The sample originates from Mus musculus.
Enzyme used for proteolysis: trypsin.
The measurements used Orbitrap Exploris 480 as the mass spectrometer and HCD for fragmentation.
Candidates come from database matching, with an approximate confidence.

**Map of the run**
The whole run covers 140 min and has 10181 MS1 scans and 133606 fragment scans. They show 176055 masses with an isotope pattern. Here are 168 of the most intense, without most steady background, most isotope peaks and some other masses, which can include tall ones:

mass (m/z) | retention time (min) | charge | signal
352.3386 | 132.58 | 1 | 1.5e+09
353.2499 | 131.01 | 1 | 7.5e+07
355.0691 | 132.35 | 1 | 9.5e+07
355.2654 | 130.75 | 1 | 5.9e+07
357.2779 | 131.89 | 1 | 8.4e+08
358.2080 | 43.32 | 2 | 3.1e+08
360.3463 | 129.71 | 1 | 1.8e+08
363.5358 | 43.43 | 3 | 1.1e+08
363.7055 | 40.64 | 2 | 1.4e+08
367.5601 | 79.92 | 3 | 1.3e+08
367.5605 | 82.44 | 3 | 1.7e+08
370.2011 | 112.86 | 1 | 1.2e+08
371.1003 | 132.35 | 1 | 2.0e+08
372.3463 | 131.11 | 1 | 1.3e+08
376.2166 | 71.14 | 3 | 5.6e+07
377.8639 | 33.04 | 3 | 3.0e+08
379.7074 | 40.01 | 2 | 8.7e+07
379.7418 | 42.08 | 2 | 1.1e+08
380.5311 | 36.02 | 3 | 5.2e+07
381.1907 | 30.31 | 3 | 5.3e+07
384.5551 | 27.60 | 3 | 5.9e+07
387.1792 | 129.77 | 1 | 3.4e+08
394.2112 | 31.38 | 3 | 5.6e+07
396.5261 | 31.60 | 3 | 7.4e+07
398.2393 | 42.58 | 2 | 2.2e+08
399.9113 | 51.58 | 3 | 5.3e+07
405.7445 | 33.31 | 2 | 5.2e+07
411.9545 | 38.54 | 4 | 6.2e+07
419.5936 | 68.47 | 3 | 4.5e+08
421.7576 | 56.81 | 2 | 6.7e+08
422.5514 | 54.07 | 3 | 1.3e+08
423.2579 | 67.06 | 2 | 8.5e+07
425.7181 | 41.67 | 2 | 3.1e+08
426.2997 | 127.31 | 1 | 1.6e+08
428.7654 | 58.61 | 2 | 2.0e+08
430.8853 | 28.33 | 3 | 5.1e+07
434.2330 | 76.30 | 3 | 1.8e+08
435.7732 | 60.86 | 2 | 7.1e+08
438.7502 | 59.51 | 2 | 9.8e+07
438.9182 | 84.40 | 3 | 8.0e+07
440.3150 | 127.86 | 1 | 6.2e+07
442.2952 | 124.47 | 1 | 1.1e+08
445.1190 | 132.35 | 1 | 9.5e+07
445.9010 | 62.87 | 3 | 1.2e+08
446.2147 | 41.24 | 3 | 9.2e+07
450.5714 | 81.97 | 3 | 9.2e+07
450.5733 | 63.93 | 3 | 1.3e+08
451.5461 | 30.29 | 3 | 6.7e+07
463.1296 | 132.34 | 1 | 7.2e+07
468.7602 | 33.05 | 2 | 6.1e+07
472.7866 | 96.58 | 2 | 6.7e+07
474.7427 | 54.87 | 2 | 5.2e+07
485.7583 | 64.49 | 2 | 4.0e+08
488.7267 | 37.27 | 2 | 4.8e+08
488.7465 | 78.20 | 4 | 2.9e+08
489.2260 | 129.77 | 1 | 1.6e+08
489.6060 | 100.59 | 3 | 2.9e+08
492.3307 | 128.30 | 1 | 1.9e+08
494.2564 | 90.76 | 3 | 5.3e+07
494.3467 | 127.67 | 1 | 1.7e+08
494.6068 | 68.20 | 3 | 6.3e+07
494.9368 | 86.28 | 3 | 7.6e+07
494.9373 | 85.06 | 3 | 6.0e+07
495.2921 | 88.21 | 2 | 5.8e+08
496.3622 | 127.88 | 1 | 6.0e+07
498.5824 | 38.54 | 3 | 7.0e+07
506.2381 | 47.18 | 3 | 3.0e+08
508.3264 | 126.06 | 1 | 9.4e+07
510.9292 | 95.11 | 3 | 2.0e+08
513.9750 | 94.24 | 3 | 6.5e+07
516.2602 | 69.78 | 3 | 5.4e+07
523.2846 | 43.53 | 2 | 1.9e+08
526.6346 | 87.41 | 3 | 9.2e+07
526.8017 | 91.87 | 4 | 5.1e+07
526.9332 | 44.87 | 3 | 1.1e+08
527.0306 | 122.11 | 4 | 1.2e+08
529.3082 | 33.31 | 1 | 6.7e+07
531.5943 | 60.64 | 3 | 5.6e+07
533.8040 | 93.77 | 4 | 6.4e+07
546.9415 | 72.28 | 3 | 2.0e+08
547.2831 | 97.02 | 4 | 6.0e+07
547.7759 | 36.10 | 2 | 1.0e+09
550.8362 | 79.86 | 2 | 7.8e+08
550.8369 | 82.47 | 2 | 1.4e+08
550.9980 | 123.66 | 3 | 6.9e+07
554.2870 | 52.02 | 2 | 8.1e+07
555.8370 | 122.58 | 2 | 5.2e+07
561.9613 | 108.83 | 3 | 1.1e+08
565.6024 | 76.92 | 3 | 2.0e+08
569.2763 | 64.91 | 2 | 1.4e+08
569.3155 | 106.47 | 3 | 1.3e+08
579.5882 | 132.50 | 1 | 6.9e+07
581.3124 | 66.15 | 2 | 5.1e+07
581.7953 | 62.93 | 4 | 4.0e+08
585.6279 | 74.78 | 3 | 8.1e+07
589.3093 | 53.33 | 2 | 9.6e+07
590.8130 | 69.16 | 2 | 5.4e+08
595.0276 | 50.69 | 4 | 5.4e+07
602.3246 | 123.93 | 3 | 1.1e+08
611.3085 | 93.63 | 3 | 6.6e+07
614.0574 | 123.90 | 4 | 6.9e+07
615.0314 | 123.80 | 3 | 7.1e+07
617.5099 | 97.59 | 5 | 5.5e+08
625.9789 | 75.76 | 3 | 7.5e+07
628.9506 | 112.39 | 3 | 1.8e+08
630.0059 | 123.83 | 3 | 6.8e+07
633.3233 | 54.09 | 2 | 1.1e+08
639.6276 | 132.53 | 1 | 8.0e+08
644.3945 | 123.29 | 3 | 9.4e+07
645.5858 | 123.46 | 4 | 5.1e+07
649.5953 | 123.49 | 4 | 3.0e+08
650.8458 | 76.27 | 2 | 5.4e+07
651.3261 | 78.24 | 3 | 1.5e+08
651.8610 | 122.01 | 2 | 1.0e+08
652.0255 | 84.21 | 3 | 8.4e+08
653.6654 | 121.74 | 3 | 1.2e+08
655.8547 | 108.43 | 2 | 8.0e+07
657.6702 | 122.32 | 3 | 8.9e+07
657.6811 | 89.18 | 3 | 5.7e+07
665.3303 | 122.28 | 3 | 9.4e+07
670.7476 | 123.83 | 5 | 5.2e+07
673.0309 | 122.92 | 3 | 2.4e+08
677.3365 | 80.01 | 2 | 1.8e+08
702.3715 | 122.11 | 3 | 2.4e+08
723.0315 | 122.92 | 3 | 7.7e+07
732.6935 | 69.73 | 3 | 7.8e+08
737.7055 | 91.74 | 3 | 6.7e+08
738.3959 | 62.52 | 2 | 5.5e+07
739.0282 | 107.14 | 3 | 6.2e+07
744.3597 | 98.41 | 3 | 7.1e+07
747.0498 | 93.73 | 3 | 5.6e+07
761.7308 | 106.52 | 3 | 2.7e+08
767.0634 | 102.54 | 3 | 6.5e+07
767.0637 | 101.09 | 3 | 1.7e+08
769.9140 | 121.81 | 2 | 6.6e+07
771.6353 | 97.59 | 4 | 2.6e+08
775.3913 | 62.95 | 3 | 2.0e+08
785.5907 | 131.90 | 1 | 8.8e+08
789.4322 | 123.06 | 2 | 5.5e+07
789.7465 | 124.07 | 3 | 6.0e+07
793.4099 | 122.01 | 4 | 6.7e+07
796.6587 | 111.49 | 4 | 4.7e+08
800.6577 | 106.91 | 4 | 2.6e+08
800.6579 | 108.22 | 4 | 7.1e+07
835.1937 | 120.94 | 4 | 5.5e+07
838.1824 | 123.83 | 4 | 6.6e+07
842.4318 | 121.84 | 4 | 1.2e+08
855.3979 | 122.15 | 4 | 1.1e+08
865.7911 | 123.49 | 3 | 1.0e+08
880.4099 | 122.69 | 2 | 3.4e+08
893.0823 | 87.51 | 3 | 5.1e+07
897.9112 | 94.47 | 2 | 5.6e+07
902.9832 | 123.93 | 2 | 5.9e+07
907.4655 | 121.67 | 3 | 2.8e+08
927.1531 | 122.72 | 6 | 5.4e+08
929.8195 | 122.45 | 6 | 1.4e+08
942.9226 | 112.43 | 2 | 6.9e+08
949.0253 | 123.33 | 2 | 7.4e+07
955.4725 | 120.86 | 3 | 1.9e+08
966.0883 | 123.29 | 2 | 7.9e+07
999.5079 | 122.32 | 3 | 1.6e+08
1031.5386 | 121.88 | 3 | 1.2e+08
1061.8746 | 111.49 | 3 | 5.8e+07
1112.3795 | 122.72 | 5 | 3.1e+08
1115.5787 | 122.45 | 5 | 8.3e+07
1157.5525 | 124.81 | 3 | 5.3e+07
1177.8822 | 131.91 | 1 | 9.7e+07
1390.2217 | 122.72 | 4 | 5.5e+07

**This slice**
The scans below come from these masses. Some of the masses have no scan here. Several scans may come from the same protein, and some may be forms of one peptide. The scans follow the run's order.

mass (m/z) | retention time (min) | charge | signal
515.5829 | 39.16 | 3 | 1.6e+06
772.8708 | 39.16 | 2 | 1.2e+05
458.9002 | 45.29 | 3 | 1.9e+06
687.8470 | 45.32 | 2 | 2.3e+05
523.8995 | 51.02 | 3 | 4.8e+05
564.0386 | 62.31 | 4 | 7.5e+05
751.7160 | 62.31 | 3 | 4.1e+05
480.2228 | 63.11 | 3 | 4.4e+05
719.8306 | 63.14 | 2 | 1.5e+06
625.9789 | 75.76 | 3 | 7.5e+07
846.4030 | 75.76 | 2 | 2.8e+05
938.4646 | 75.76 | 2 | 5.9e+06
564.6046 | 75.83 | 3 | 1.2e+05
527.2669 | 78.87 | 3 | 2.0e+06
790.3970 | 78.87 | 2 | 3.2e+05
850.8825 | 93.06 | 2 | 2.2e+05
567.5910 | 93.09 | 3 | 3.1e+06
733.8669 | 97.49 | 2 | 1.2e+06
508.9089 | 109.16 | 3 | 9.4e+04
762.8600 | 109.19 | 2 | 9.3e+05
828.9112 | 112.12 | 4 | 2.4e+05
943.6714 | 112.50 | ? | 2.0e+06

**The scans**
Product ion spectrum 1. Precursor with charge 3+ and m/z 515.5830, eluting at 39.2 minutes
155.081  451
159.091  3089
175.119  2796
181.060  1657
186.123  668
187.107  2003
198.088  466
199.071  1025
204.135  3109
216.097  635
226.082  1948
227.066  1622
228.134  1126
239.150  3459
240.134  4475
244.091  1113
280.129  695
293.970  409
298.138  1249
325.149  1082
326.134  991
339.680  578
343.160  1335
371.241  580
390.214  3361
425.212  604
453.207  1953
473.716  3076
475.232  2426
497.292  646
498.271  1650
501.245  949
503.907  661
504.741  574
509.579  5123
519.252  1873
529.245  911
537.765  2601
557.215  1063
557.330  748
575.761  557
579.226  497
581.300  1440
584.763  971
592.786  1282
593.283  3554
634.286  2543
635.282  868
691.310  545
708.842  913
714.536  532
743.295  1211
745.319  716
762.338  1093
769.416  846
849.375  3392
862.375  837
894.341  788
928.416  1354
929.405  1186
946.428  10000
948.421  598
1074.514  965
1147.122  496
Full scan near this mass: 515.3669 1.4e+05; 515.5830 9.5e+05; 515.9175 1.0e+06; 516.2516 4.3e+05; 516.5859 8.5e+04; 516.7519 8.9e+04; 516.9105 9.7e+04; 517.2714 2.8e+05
Ranking: {"QDVQKPSQDEWGK": "almost certain"}
Matched peaks:
* 159.091 = Imm-W
* 186.123 = y2-H2O
* 187.107 = y2-NH3
* 204.135 = y2
* 216.097 = a2
* 226.082 = b2-H2O
* 227.066 = b2-NH3
* 228.134 = internal-VQ
* 244.091 = b2
* 325.149 = b3-H2O
* 326.134 = b3-NH3
* 339.680 = b6-H2O²⁺
* 343.160 = b3
* 390.214 = y3
* 453.207 = b4-H2O
* 473.716 = y8²⁺
* 501.245 = y4-H2O
* 504.741 = b9-H2O²⁺
* 509.579 = precursor-H2O³⁺
* 519.252 = y4
* 529.245 = y9-NH3²⁺
* 537.765 = y9²⁺
* 581.300 = b5-H2O
* 592.786 = y10-H2O²⁺
* 593.283 = y10-NH3²⁺
* 634.286 = y5
* 691.310 = b12-NH3²⁺
* 708.842 = y12²⁺
* 743.295 = internal-PSQDEW
* 745.319 = y6-NH3
* 762.338 = y6
* 849.375 = y7
* 928.416 = y8-H2O
* 929.405 = y8-NH3
* 946.428 = y8
* 1074.514 = y9

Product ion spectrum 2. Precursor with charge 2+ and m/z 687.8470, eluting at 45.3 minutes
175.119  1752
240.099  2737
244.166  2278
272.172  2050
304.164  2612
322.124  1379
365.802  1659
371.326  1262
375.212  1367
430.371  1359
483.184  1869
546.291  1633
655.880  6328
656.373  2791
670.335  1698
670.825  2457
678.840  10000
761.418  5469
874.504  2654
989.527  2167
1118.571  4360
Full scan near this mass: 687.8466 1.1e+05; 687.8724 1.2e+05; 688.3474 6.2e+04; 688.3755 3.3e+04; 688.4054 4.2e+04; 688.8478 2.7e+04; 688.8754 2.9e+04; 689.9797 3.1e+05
Ranking: {"QQEDISKLEER": "almost certain"}
Matched peaks:
* 175.119 = y1
* 240.099 = b2-NH3
* 304.164 = y2
* 483.184 = b4-H2O
* 546.291 = y4
* 656.373 = y5-H2O
* 678.840 = precursor-H2O²⁺
* 761.418 = y6
* 874.504 = y7
* 989.527 = y8
* 1118.571 = y9

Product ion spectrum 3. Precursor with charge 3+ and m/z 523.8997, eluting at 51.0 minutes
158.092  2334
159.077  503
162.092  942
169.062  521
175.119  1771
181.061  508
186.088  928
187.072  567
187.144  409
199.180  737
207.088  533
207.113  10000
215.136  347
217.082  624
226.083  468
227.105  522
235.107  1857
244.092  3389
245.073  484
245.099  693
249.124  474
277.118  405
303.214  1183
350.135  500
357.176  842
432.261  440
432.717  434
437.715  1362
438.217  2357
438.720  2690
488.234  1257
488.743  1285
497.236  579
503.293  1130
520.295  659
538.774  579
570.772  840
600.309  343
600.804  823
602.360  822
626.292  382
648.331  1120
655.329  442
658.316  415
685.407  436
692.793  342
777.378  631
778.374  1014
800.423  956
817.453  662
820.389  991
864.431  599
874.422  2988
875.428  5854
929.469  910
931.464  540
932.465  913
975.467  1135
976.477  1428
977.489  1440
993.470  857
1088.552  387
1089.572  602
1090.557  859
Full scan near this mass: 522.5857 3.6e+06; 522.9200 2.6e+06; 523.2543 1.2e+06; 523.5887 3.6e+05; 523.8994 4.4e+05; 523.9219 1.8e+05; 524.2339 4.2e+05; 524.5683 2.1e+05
Ranking: {"NADEFEDM(ox)VAEKR": "almost certain"}
Matched peaks:
* 158.092 = a2
* 169.062 = b2-NH3
* 175.119 = y1
* 186.088 = b2
* 303.214 = y2
* 432.261 = y3
* 432.717 = y7²⁺
* 488.234 = y8-H2O²⁺
* 497.236 = y8²⁺
* 503.293 = y4
* 538.774 = y9-CH4SO²⁺
* 570.772 = y9²⁺
* 602.360 = y5
* 626.292 = y10-H2O²⁺
* 800.423 = y7-CH4SO
* 864.431 = y7
* 929.469 = y8-CH4SO
* 975.467 = y8-H2O
* 993.470 = y8

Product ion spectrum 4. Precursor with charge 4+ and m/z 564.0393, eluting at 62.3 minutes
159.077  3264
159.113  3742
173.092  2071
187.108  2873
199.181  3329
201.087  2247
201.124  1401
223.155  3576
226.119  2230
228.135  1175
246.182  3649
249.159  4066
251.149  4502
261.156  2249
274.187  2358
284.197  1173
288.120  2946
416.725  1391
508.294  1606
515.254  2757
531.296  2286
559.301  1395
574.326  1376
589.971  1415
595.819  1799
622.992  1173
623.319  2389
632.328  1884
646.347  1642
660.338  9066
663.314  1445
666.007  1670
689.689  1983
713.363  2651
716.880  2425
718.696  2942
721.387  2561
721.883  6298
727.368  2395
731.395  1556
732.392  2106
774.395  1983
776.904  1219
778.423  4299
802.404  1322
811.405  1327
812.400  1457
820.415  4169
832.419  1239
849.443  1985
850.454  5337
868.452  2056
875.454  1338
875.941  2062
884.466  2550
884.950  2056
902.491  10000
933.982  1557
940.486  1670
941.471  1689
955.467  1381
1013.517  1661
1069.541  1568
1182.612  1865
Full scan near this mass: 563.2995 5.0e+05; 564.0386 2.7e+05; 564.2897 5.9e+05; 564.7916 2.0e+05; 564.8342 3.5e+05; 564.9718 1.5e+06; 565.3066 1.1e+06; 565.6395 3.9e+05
Ranking: {"VSAEVQSVKEEQAHVEQEVK": "almost certain"}
Matched peaks:
* 159.113 = a2
* 187.108 = b2
* 246.182 = y2
* 288.120 = internal-SAE
* 589.971 = y15³⁺
* 622.992 = y16³⁺
* 632.328 = y5
* 663.314 = y11²⁺
* 666.007 = y17³⁺
* 689.689 = y18³⁺
* 718.696 = y19³⁺
* 727.368 = y12²⁺
* 731.395 = y6
* 776.904 = y13²⁺
* 802.404 = b15-H2O²⁺
* 811.405 = b15²⁺
* 820.415 = y14²⁺
* 850.454 = y7-H2O
* 868.452 = y7
* 875.454 = y15-H2O²⁺
* 875.941 = b16²⁺
* 933.982 = y16²⁺

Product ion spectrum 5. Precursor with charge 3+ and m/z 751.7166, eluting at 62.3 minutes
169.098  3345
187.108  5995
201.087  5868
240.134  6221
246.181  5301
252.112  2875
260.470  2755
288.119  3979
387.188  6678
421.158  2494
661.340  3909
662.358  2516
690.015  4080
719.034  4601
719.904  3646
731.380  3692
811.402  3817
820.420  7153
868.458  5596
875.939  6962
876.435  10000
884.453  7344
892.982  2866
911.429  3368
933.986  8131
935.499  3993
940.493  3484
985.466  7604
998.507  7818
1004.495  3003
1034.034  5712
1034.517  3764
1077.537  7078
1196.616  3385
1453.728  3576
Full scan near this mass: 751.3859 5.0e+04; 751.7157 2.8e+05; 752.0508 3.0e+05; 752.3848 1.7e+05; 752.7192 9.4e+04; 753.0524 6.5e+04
The same neutral mass as scan 4, at another charge and at about the same time. The peaks in common include that scan's b2, b15²⁺, b16²⁺, y2, y7, y14²⁺ and y16²⁺.
Ranking: {"VSAEVQSVKEEQAHVEQEVK": "almost certain"}
Matched peaks:
* 169.098 = b2-H2O
* 187.108 = b2
* 201.087 = internal-AE
* 240.134 = b3-H2O
* 246.181 = y2
* 288.119 = internal-SAE
* 387.188 = b4
* 811.402 = b15²⁺
* 820.420 = y14²⁺
* 868.458 = y7
* 875.939 = b16²⁺
* 876.435 = b16²⁺ iso1
* 884.453 = y15²⁺
* 933.986 = y16²⁺
* 998.507 = y17²⁺
* 1004.495 = b18²⁺
* 1034.034 = y18²⁺
* 1077.537 = y19²⁺
* 1453.728 = y12

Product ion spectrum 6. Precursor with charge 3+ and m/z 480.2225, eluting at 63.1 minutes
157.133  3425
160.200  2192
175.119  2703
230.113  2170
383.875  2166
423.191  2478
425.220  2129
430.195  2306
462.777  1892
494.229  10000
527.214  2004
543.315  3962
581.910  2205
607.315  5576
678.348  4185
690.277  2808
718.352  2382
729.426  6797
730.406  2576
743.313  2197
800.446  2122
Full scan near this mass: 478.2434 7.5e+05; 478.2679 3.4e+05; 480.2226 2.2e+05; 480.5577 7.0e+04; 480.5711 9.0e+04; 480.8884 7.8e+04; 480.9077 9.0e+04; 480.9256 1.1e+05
Ranking: {"TQEAMEAALAM(ox)EK": "almost certain"}
Matched peaks:
* 230.113 = b2
* 423.191 = y3
* 430.195 = b4
* 494.229 = y4
* 543.315 = y5-CH4SO
* 607.315 = y5
* 678.348 = y6
* 690.277 = b6
* 743.313 = b7-H2O

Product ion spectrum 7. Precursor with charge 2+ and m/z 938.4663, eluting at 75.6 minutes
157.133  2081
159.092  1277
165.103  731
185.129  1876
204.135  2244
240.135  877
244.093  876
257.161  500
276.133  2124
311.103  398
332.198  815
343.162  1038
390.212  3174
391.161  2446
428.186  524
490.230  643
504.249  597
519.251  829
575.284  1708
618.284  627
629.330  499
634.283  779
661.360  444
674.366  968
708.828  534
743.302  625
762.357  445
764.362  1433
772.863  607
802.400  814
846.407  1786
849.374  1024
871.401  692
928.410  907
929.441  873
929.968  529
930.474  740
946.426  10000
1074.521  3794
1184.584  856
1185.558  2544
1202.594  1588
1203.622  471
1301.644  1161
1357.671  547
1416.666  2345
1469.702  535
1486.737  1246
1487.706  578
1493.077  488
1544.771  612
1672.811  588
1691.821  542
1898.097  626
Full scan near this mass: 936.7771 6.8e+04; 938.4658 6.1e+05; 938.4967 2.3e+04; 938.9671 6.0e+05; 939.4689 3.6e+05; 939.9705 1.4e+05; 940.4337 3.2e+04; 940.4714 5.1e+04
Compared with scan 1, the neutral mass is about 331.19 Da heavier. The peaks in common include that scan's y2, y3, y4, y5, y7, y8, y9 and y12²⁺. Shifted by that mass: scan 1's b2 to 575.284 (b5 here).
Ranking: {"ALFQDVQKPSQDEWGK": "almost certain"}
Matched peaks:
* 157.133 = a2
* 159.092 = Imm-W
* 185.129 = b2
* 204.135 = y2
* 244.093 = internal-QD
* 257.161 = internal-QK
* 276.133 = internal-FQ
* 332.198 = b3
* 343.162 = internal-QDV
* 390.212 = y3
* 391.161 = internal-FQD
* 490.230 = internal-FQDV
* 504.249 = internal-LFQD
* 519.251 = y4
* 575.284 = b5
* 634.283 = y5
* 708.828 = y12²⁺
* 743.302 = internal-PSQDEW
* 764.362 = y13-NH3²⁺
* 772.863 = y13²⁺
* 802.400 = b7
* 846.407 = y14²⁺
* 849.374 = y7
* 928.410 = y8-H2O
* 929.968 = precursor-NH3²⁺
* 930.474 = precursor-NH3²⁺ iso1
* 946.426 = y8
* 1074.521 = y9
* 1184.584 = y10-H2O
* 1185.558 = y10-NH3
* 1202.594 = y10
* 1301.644 = y11
* 1357.671 = b12
* 1416.666 = y12
* 1469.702 = b13-NH3
* 1486.737 = b13
* 1672.811 = b14
* 1691.821 = y14

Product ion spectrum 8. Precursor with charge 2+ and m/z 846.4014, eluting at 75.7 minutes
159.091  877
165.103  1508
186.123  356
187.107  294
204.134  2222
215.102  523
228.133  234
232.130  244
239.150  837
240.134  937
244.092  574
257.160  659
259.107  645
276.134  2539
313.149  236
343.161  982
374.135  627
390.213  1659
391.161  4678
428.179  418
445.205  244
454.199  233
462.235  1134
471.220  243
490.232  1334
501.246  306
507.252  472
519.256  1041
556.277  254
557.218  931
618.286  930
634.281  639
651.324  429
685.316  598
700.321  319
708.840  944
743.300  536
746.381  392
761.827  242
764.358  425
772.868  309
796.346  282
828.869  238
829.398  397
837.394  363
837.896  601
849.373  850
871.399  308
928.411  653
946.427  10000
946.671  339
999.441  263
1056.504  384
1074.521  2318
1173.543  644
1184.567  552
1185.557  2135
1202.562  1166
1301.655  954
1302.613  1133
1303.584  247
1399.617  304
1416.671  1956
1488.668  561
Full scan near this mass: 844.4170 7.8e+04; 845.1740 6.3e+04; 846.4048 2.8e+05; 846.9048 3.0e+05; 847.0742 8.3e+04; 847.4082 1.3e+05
Relative to scan 1, the neutral mass is about 147.06 Da heavier. Shared peaks include scan 1's y2, y3, y4, y5, y7, y8, y9 and y12²⁺. Shifted by that mass: that scan's b2 to 391.161 (b3 here), b3 to 490.232 (b4 here).
Ranking: {"FQDVQKPSQDEWGK": "almost certain"}
Matched peaks:
* 159.091 = Imm-W
* 186.123 = y2-H2O
* 187.107 = y2-NH3
* 204.134 = y2
* 215.102 = internal-DV
* 228.133 = internal-VQ
* 244.092 = internal-QD
* 257.160 = internal-QK
* 259.107 = b2-NH3
* 276.134 = b2
* 313.149 = internal-PSQ
* 343.161 = internal-QDV
* 374.135 = b3-NH3
* 390.213 = y3
* 391.161 = b3
* 428.179 = internal-PSQD
* 462.235 = a4
* 471.220 = internal-QDVQ
* 490.232 = b4
* 501.246 = y4-H2O
* 519.256 = y4
* 557.218 = internal-PSQDE
* 618.286 = b5
* 634.281 = y5
* 651.324 = y11²⁺
* 700.321 = y12-NH3²⁺
* 708.840 = y12²⁺
* 743.300 = internal-PSQDEW
* 746.381 = b6
* 772.868 = y13²⁺
* 837.394 = precursor-H2O²⁺
* 837.896 = precursor-NH3²⁺
* 849.373 = y7
* 928.411 = y8-H2O
* 946.427 = y8
* 1056.504 = y9-H2O
* 1074.521 = y9
* 1173.543 = b10
* 1184.567 = y10-H2O
* 1185.557 = y10-NH3
* 1202.562 = y10
* 1301.655 = y11
* 1416.671 = y12
* 1488.668 = b12

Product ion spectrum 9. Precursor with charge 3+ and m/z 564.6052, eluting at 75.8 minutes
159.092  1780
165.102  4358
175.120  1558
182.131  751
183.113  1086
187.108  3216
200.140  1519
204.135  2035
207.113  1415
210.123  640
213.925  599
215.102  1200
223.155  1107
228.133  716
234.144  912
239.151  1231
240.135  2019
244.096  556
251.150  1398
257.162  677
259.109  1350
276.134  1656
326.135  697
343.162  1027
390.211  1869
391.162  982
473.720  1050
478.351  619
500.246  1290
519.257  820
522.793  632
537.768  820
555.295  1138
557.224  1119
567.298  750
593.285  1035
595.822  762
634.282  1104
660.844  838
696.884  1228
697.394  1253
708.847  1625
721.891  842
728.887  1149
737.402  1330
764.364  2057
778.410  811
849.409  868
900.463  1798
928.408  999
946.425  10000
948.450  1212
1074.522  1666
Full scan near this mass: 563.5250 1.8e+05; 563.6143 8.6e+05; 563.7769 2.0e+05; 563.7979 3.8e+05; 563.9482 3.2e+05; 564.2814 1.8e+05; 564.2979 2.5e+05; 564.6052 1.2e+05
The same neutral mass as scan 8, in a different charge state and at about the same time. Recurring here: that scan's b3, y2, y3, y4, y5, y8, y9 and y12²⁺.
Ranking: {"FQDVQKPSQDEWGK": "almost certain"}
Matched peaks:
* 159.092 = Imm-W
* 187.108 = y2-NH3
* 200.140 = internal-VQ-CO
* 204.135 = y2
* 215.102 = internal-DV
* 228.133 = internal-VQ
* 257.162 = internal-QK
* 259.109 = b2-NH3
* 276.134 = b2
* 343.162 = internal-QDV
* 390.211 = y3
* 391.162 = b3
* 473.720 = y8²⁺
* 519.257 = y4
* 537.768 = y9²⁺
* 557.224 = internal-PSQDE
* 593.285 = y10-NH3²⁺
* 634.282 = y5
* 708.847 = y12²⁺
* 764.364 = y13-NH3²⁺
* 928.408 = y8-H2O
* 946.425 = y8
* 1074.522 = y9

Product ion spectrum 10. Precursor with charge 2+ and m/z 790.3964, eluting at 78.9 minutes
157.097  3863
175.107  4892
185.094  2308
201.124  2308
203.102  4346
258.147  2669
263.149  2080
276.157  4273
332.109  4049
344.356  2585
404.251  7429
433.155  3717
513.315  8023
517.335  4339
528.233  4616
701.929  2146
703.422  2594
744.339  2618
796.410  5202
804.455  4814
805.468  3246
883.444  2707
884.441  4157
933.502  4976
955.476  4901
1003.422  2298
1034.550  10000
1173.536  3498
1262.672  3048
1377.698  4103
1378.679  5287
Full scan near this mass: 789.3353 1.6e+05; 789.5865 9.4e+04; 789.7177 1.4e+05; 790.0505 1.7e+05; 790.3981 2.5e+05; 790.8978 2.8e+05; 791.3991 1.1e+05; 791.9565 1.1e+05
Ranking: {"TTDDLTETWLKEK": "almost certain"}
Matched peaks:
* 175.107 = a2
* 185.094 = b2-H2O
* 203.102 = b2
* 258.147 = y2-H2O
* 276.157 = y2
* 332.109 = internal-TDD
* 404.251 = y3
* 433.155 = b4
* 517.335 = y4
* 528.233 = b5-H2O
* 703.422 = y5
* 804.455 = y6
* 933.502 = y7
* 1034.550 = y8
* 1262.672 = y10
* 1377.698 = y11

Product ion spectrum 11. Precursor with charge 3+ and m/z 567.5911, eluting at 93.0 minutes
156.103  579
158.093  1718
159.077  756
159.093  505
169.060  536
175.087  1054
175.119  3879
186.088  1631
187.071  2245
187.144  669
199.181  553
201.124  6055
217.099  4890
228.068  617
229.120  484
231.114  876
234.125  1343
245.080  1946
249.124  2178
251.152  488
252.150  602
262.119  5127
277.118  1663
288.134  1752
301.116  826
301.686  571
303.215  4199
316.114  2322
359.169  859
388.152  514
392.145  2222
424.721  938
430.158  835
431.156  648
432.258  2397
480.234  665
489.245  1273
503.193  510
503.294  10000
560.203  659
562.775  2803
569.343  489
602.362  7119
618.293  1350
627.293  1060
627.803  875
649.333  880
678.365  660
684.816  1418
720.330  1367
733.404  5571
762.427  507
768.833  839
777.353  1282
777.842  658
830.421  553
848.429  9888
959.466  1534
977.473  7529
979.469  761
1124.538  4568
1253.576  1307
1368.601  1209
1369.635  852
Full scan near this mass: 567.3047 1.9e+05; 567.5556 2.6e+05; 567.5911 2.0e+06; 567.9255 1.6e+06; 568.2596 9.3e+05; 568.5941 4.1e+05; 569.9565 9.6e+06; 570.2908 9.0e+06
Against scan 3, the neutral mass is about 131.07 Da heavier. Shared peaks include scan 3's y1, y2, y3, y4 and y5. Shifted by that mass, divided by the ion's charge: that scan's y8 to 1124.538 (y9 here), y8²⁺ to 562.775 (y9²⁺ here).
Ranking: {"FNADEFEDMVAEKR": "almost certain"}
Matched peaks:
* 158.093 = y1-NH3
* 159.077 = internal-AD-CO
* 175.119 = y1
* 186.088 = internal-NA
* 187.071 = internal-AD
* 231.114 = internal-MV
* 234.125 = a2
* 245.080 = internal-DE
* 249.124 = internal-EF-CO
* 252.150 = y4²⁺
* 262.119 = b2
* 277.118 = internal-EF
* 301.116 = internal-NAD
* 301.686 = y5²⁺
* 303.215 = y2
* 316.114 = internal-ADE
* 392.145 = internal-DEF
* 424.721 = y7²⁺
* 430.158 = internal-NADE
* 431.156 = b4-NH3
* 432.258 = y3
* 480.234 = y8-H2O²⁺
* 489.245 = y8²⁺
* 503.294 = y4
* 560.203 = b5-NH3
* 562.775 = y9²⁺
* 602.362 = y5
* 618.293 = y10-H2O²⁺
* 627.293 = y10²⁺
* 684.816 = y11²⁺
* 720.330 = y12²⁺
* 733.404 = y6
* 768.833 = y13-NH3²⁺
* 777.353 = y13²⁺
* 830.421 = y7-H2O
* 848.429 = y7
* 959.466 = y8-H2O
* 977.473 = y8
* 1124.538 = y9
* 1253.576 = y10
* 1368.601 = y11

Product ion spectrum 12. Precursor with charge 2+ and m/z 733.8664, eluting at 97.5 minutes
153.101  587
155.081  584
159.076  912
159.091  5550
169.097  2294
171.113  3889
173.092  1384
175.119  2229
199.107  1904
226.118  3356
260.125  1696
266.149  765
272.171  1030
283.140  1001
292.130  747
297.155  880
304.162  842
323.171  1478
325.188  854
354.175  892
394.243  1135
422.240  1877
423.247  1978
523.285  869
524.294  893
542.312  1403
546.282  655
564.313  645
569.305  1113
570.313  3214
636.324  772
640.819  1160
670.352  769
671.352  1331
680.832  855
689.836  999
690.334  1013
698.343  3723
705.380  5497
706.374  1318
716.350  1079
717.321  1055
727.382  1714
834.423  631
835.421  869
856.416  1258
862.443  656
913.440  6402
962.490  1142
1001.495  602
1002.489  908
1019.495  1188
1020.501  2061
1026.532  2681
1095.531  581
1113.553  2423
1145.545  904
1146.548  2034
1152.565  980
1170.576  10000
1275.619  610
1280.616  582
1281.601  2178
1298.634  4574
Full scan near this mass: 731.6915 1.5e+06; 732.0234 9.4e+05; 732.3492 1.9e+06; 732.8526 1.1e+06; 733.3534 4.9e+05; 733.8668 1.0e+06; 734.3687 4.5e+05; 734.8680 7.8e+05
Ranking: {"APQGSLGEYLFER": "almost certain"}
Matched peaks:
* 169.097 = b2
* 171.113 = internal-LG
* 175.119 = y1
* 226.118 = internal-PQ
* 283.140 = internal-PQG
* 297.155 = b3
* 304.162 = y2
* 354.175 = b4
* 564.313 = y4
* 640.819 = y11-H2O²⁺
* 689.836 = y12-NH3²⁺
* 690.334 = y12-NH3²⁺ iso1
* 698.343 = y12²⁺
* 727.382 = y5
* 856.416 = y6
* 913.440 = y7
* 1026.532 = y8
* 1095.531 = y9-H2O
* 1113.553 = y9
* 1145.545 = b11-H2O
* 1146.548 = b11-NH3
* 1152.565 = y10-H2O
* 1170.576 = y10
* 1280.616 = y11-H2O
* 1281.601 = y11-NH3
* 1298.634 = y11

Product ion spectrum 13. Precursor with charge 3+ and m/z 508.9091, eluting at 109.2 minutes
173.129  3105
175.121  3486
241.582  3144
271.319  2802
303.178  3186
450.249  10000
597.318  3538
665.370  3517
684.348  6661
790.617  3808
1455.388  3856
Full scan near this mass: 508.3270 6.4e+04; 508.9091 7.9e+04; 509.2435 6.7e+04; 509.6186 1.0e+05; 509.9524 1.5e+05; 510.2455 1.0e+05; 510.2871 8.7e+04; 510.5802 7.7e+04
Ranking: {"AAYDVSSFSFFQR": "highly likely"}
Matched peaks:
* 175.121 = y1
* 303.178 = y2
* 450.249 = y3
* 597.318 = y4
* 684.348 = y5

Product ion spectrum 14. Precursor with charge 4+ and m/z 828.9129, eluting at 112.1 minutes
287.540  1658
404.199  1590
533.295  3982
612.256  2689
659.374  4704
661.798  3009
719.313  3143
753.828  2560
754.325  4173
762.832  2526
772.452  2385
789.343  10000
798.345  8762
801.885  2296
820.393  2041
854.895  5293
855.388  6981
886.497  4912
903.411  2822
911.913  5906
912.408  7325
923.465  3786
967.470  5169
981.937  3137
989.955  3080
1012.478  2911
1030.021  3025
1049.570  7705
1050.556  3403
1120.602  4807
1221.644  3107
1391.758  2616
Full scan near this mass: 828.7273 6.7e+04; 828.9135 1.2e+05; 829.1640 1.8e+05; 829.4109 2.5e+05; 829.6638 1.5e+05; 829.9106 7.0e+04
Ranking: {"YGHNAGEATHNAVDSAINVGLTAYNIDNIGIK": "highly likely"}
Matched peaks:
* 612.256 = b12²⁺
* 659.374 = y6
* 661.798 = b13²⁺
* 719.313 = b14²⁺
* 753.828 = b15-H2O²⁺
* 754.325 = b15-NH3²⁺
* 762.832 = b15²⁺
* 772.452 = y7
* 789.343 = b16-H2O²⁺
* 798.345 = b16²⁺
* 854.895 = b17²⁺
* 886.497 = y8
* 903.411 = b18-NH3²⁺
* 911.913 = b18²⁺
* 912.408 = b18²⁺ iso1
* 989.955 = b20²⁺
* 1049.570 = y9
* 1120.602 = y10
* 1221.644 = y11
* 1391.758 = y13

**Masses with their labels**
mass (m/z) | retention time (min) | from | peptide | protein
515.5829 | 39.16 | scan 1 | QDVQKPSQDEWGK | Ftl1
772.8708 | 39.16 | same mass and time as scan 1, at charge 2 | QDVQKPSQDEWGK | Ftl1
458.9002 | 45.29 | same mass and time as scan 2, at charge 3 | QQEDISKLEER | Msr1
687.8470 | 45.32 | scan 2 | QQEDISKLEER | Msr1
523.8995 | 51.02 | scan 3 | NADEFEDM(ox)VAEKR | Rpl10
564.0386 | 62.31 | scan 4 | VSAEVQSVKEEQAHVEQEVK | Msr1
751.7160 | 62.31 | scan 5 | VSAEVQSVKEEQAHVEQEVK | Msr1
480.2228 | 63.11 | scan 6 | TQEAMEAALAM(ox)EK | Ftl1
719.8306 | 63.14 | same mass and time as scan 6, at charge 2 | TQEAMEAALAM(ox)EK | Ftl1
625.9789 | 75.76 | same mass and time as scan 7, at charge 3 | ALFQDVQKPSQDEWGK | Ftl1
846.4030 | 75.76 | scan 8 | FQDVQKPSQDEWGK | Ftl1
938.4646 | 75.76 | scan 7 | ALFQDVQKPSQDEWGK | Ftl1
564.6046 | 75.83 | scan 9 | FQDVQKPSQDEWGK | Ftl1
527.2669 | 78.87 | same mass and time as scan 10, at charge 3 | TTDDLTETWLKEK | Gmfg
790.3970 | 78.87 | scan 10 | TTDDLTETWLKEK | Gmfg
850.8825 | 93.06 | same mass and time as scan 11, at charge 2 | FNADEFEDMVAEKR | Rpl10
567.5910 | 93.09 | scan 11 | FNADEFEDMVAEKR | Rpl10
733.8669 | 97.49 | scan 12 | APQGSLGEYLFER | Ftl1
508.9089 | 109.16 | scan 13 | AAYDVSSFSFFQR | Ykt6
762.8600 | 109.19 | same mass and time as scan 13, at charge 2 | AAYDVSSFSFFQR | Ykt6
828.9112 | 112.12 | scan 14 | YGHNAGEATHNAVDSAINVGLTAYNIDNIGIK | Spart
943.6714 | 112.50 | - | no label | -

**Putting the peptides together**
- Scans 1, 6, 7, 8, 9 and 12: 5 peptides of Ferritin light chain 1 (Ftl1, P29391). These scans cover residues 77-105 and 165-177 of its 183 residues.
- Scans 2, 4 and 5: 2 peptides of Macrophage scavenger receptor types I and II (Msr1, P30204). These scans cover residues 212-222 and 226-245 of its 458 residues.
- Scans 3 and 11: 2 peptides of Large ribosomal subunit protein uL16 (Rpl10, Q6ZWV3). These scans cover residues 176-189 of its 214 residues.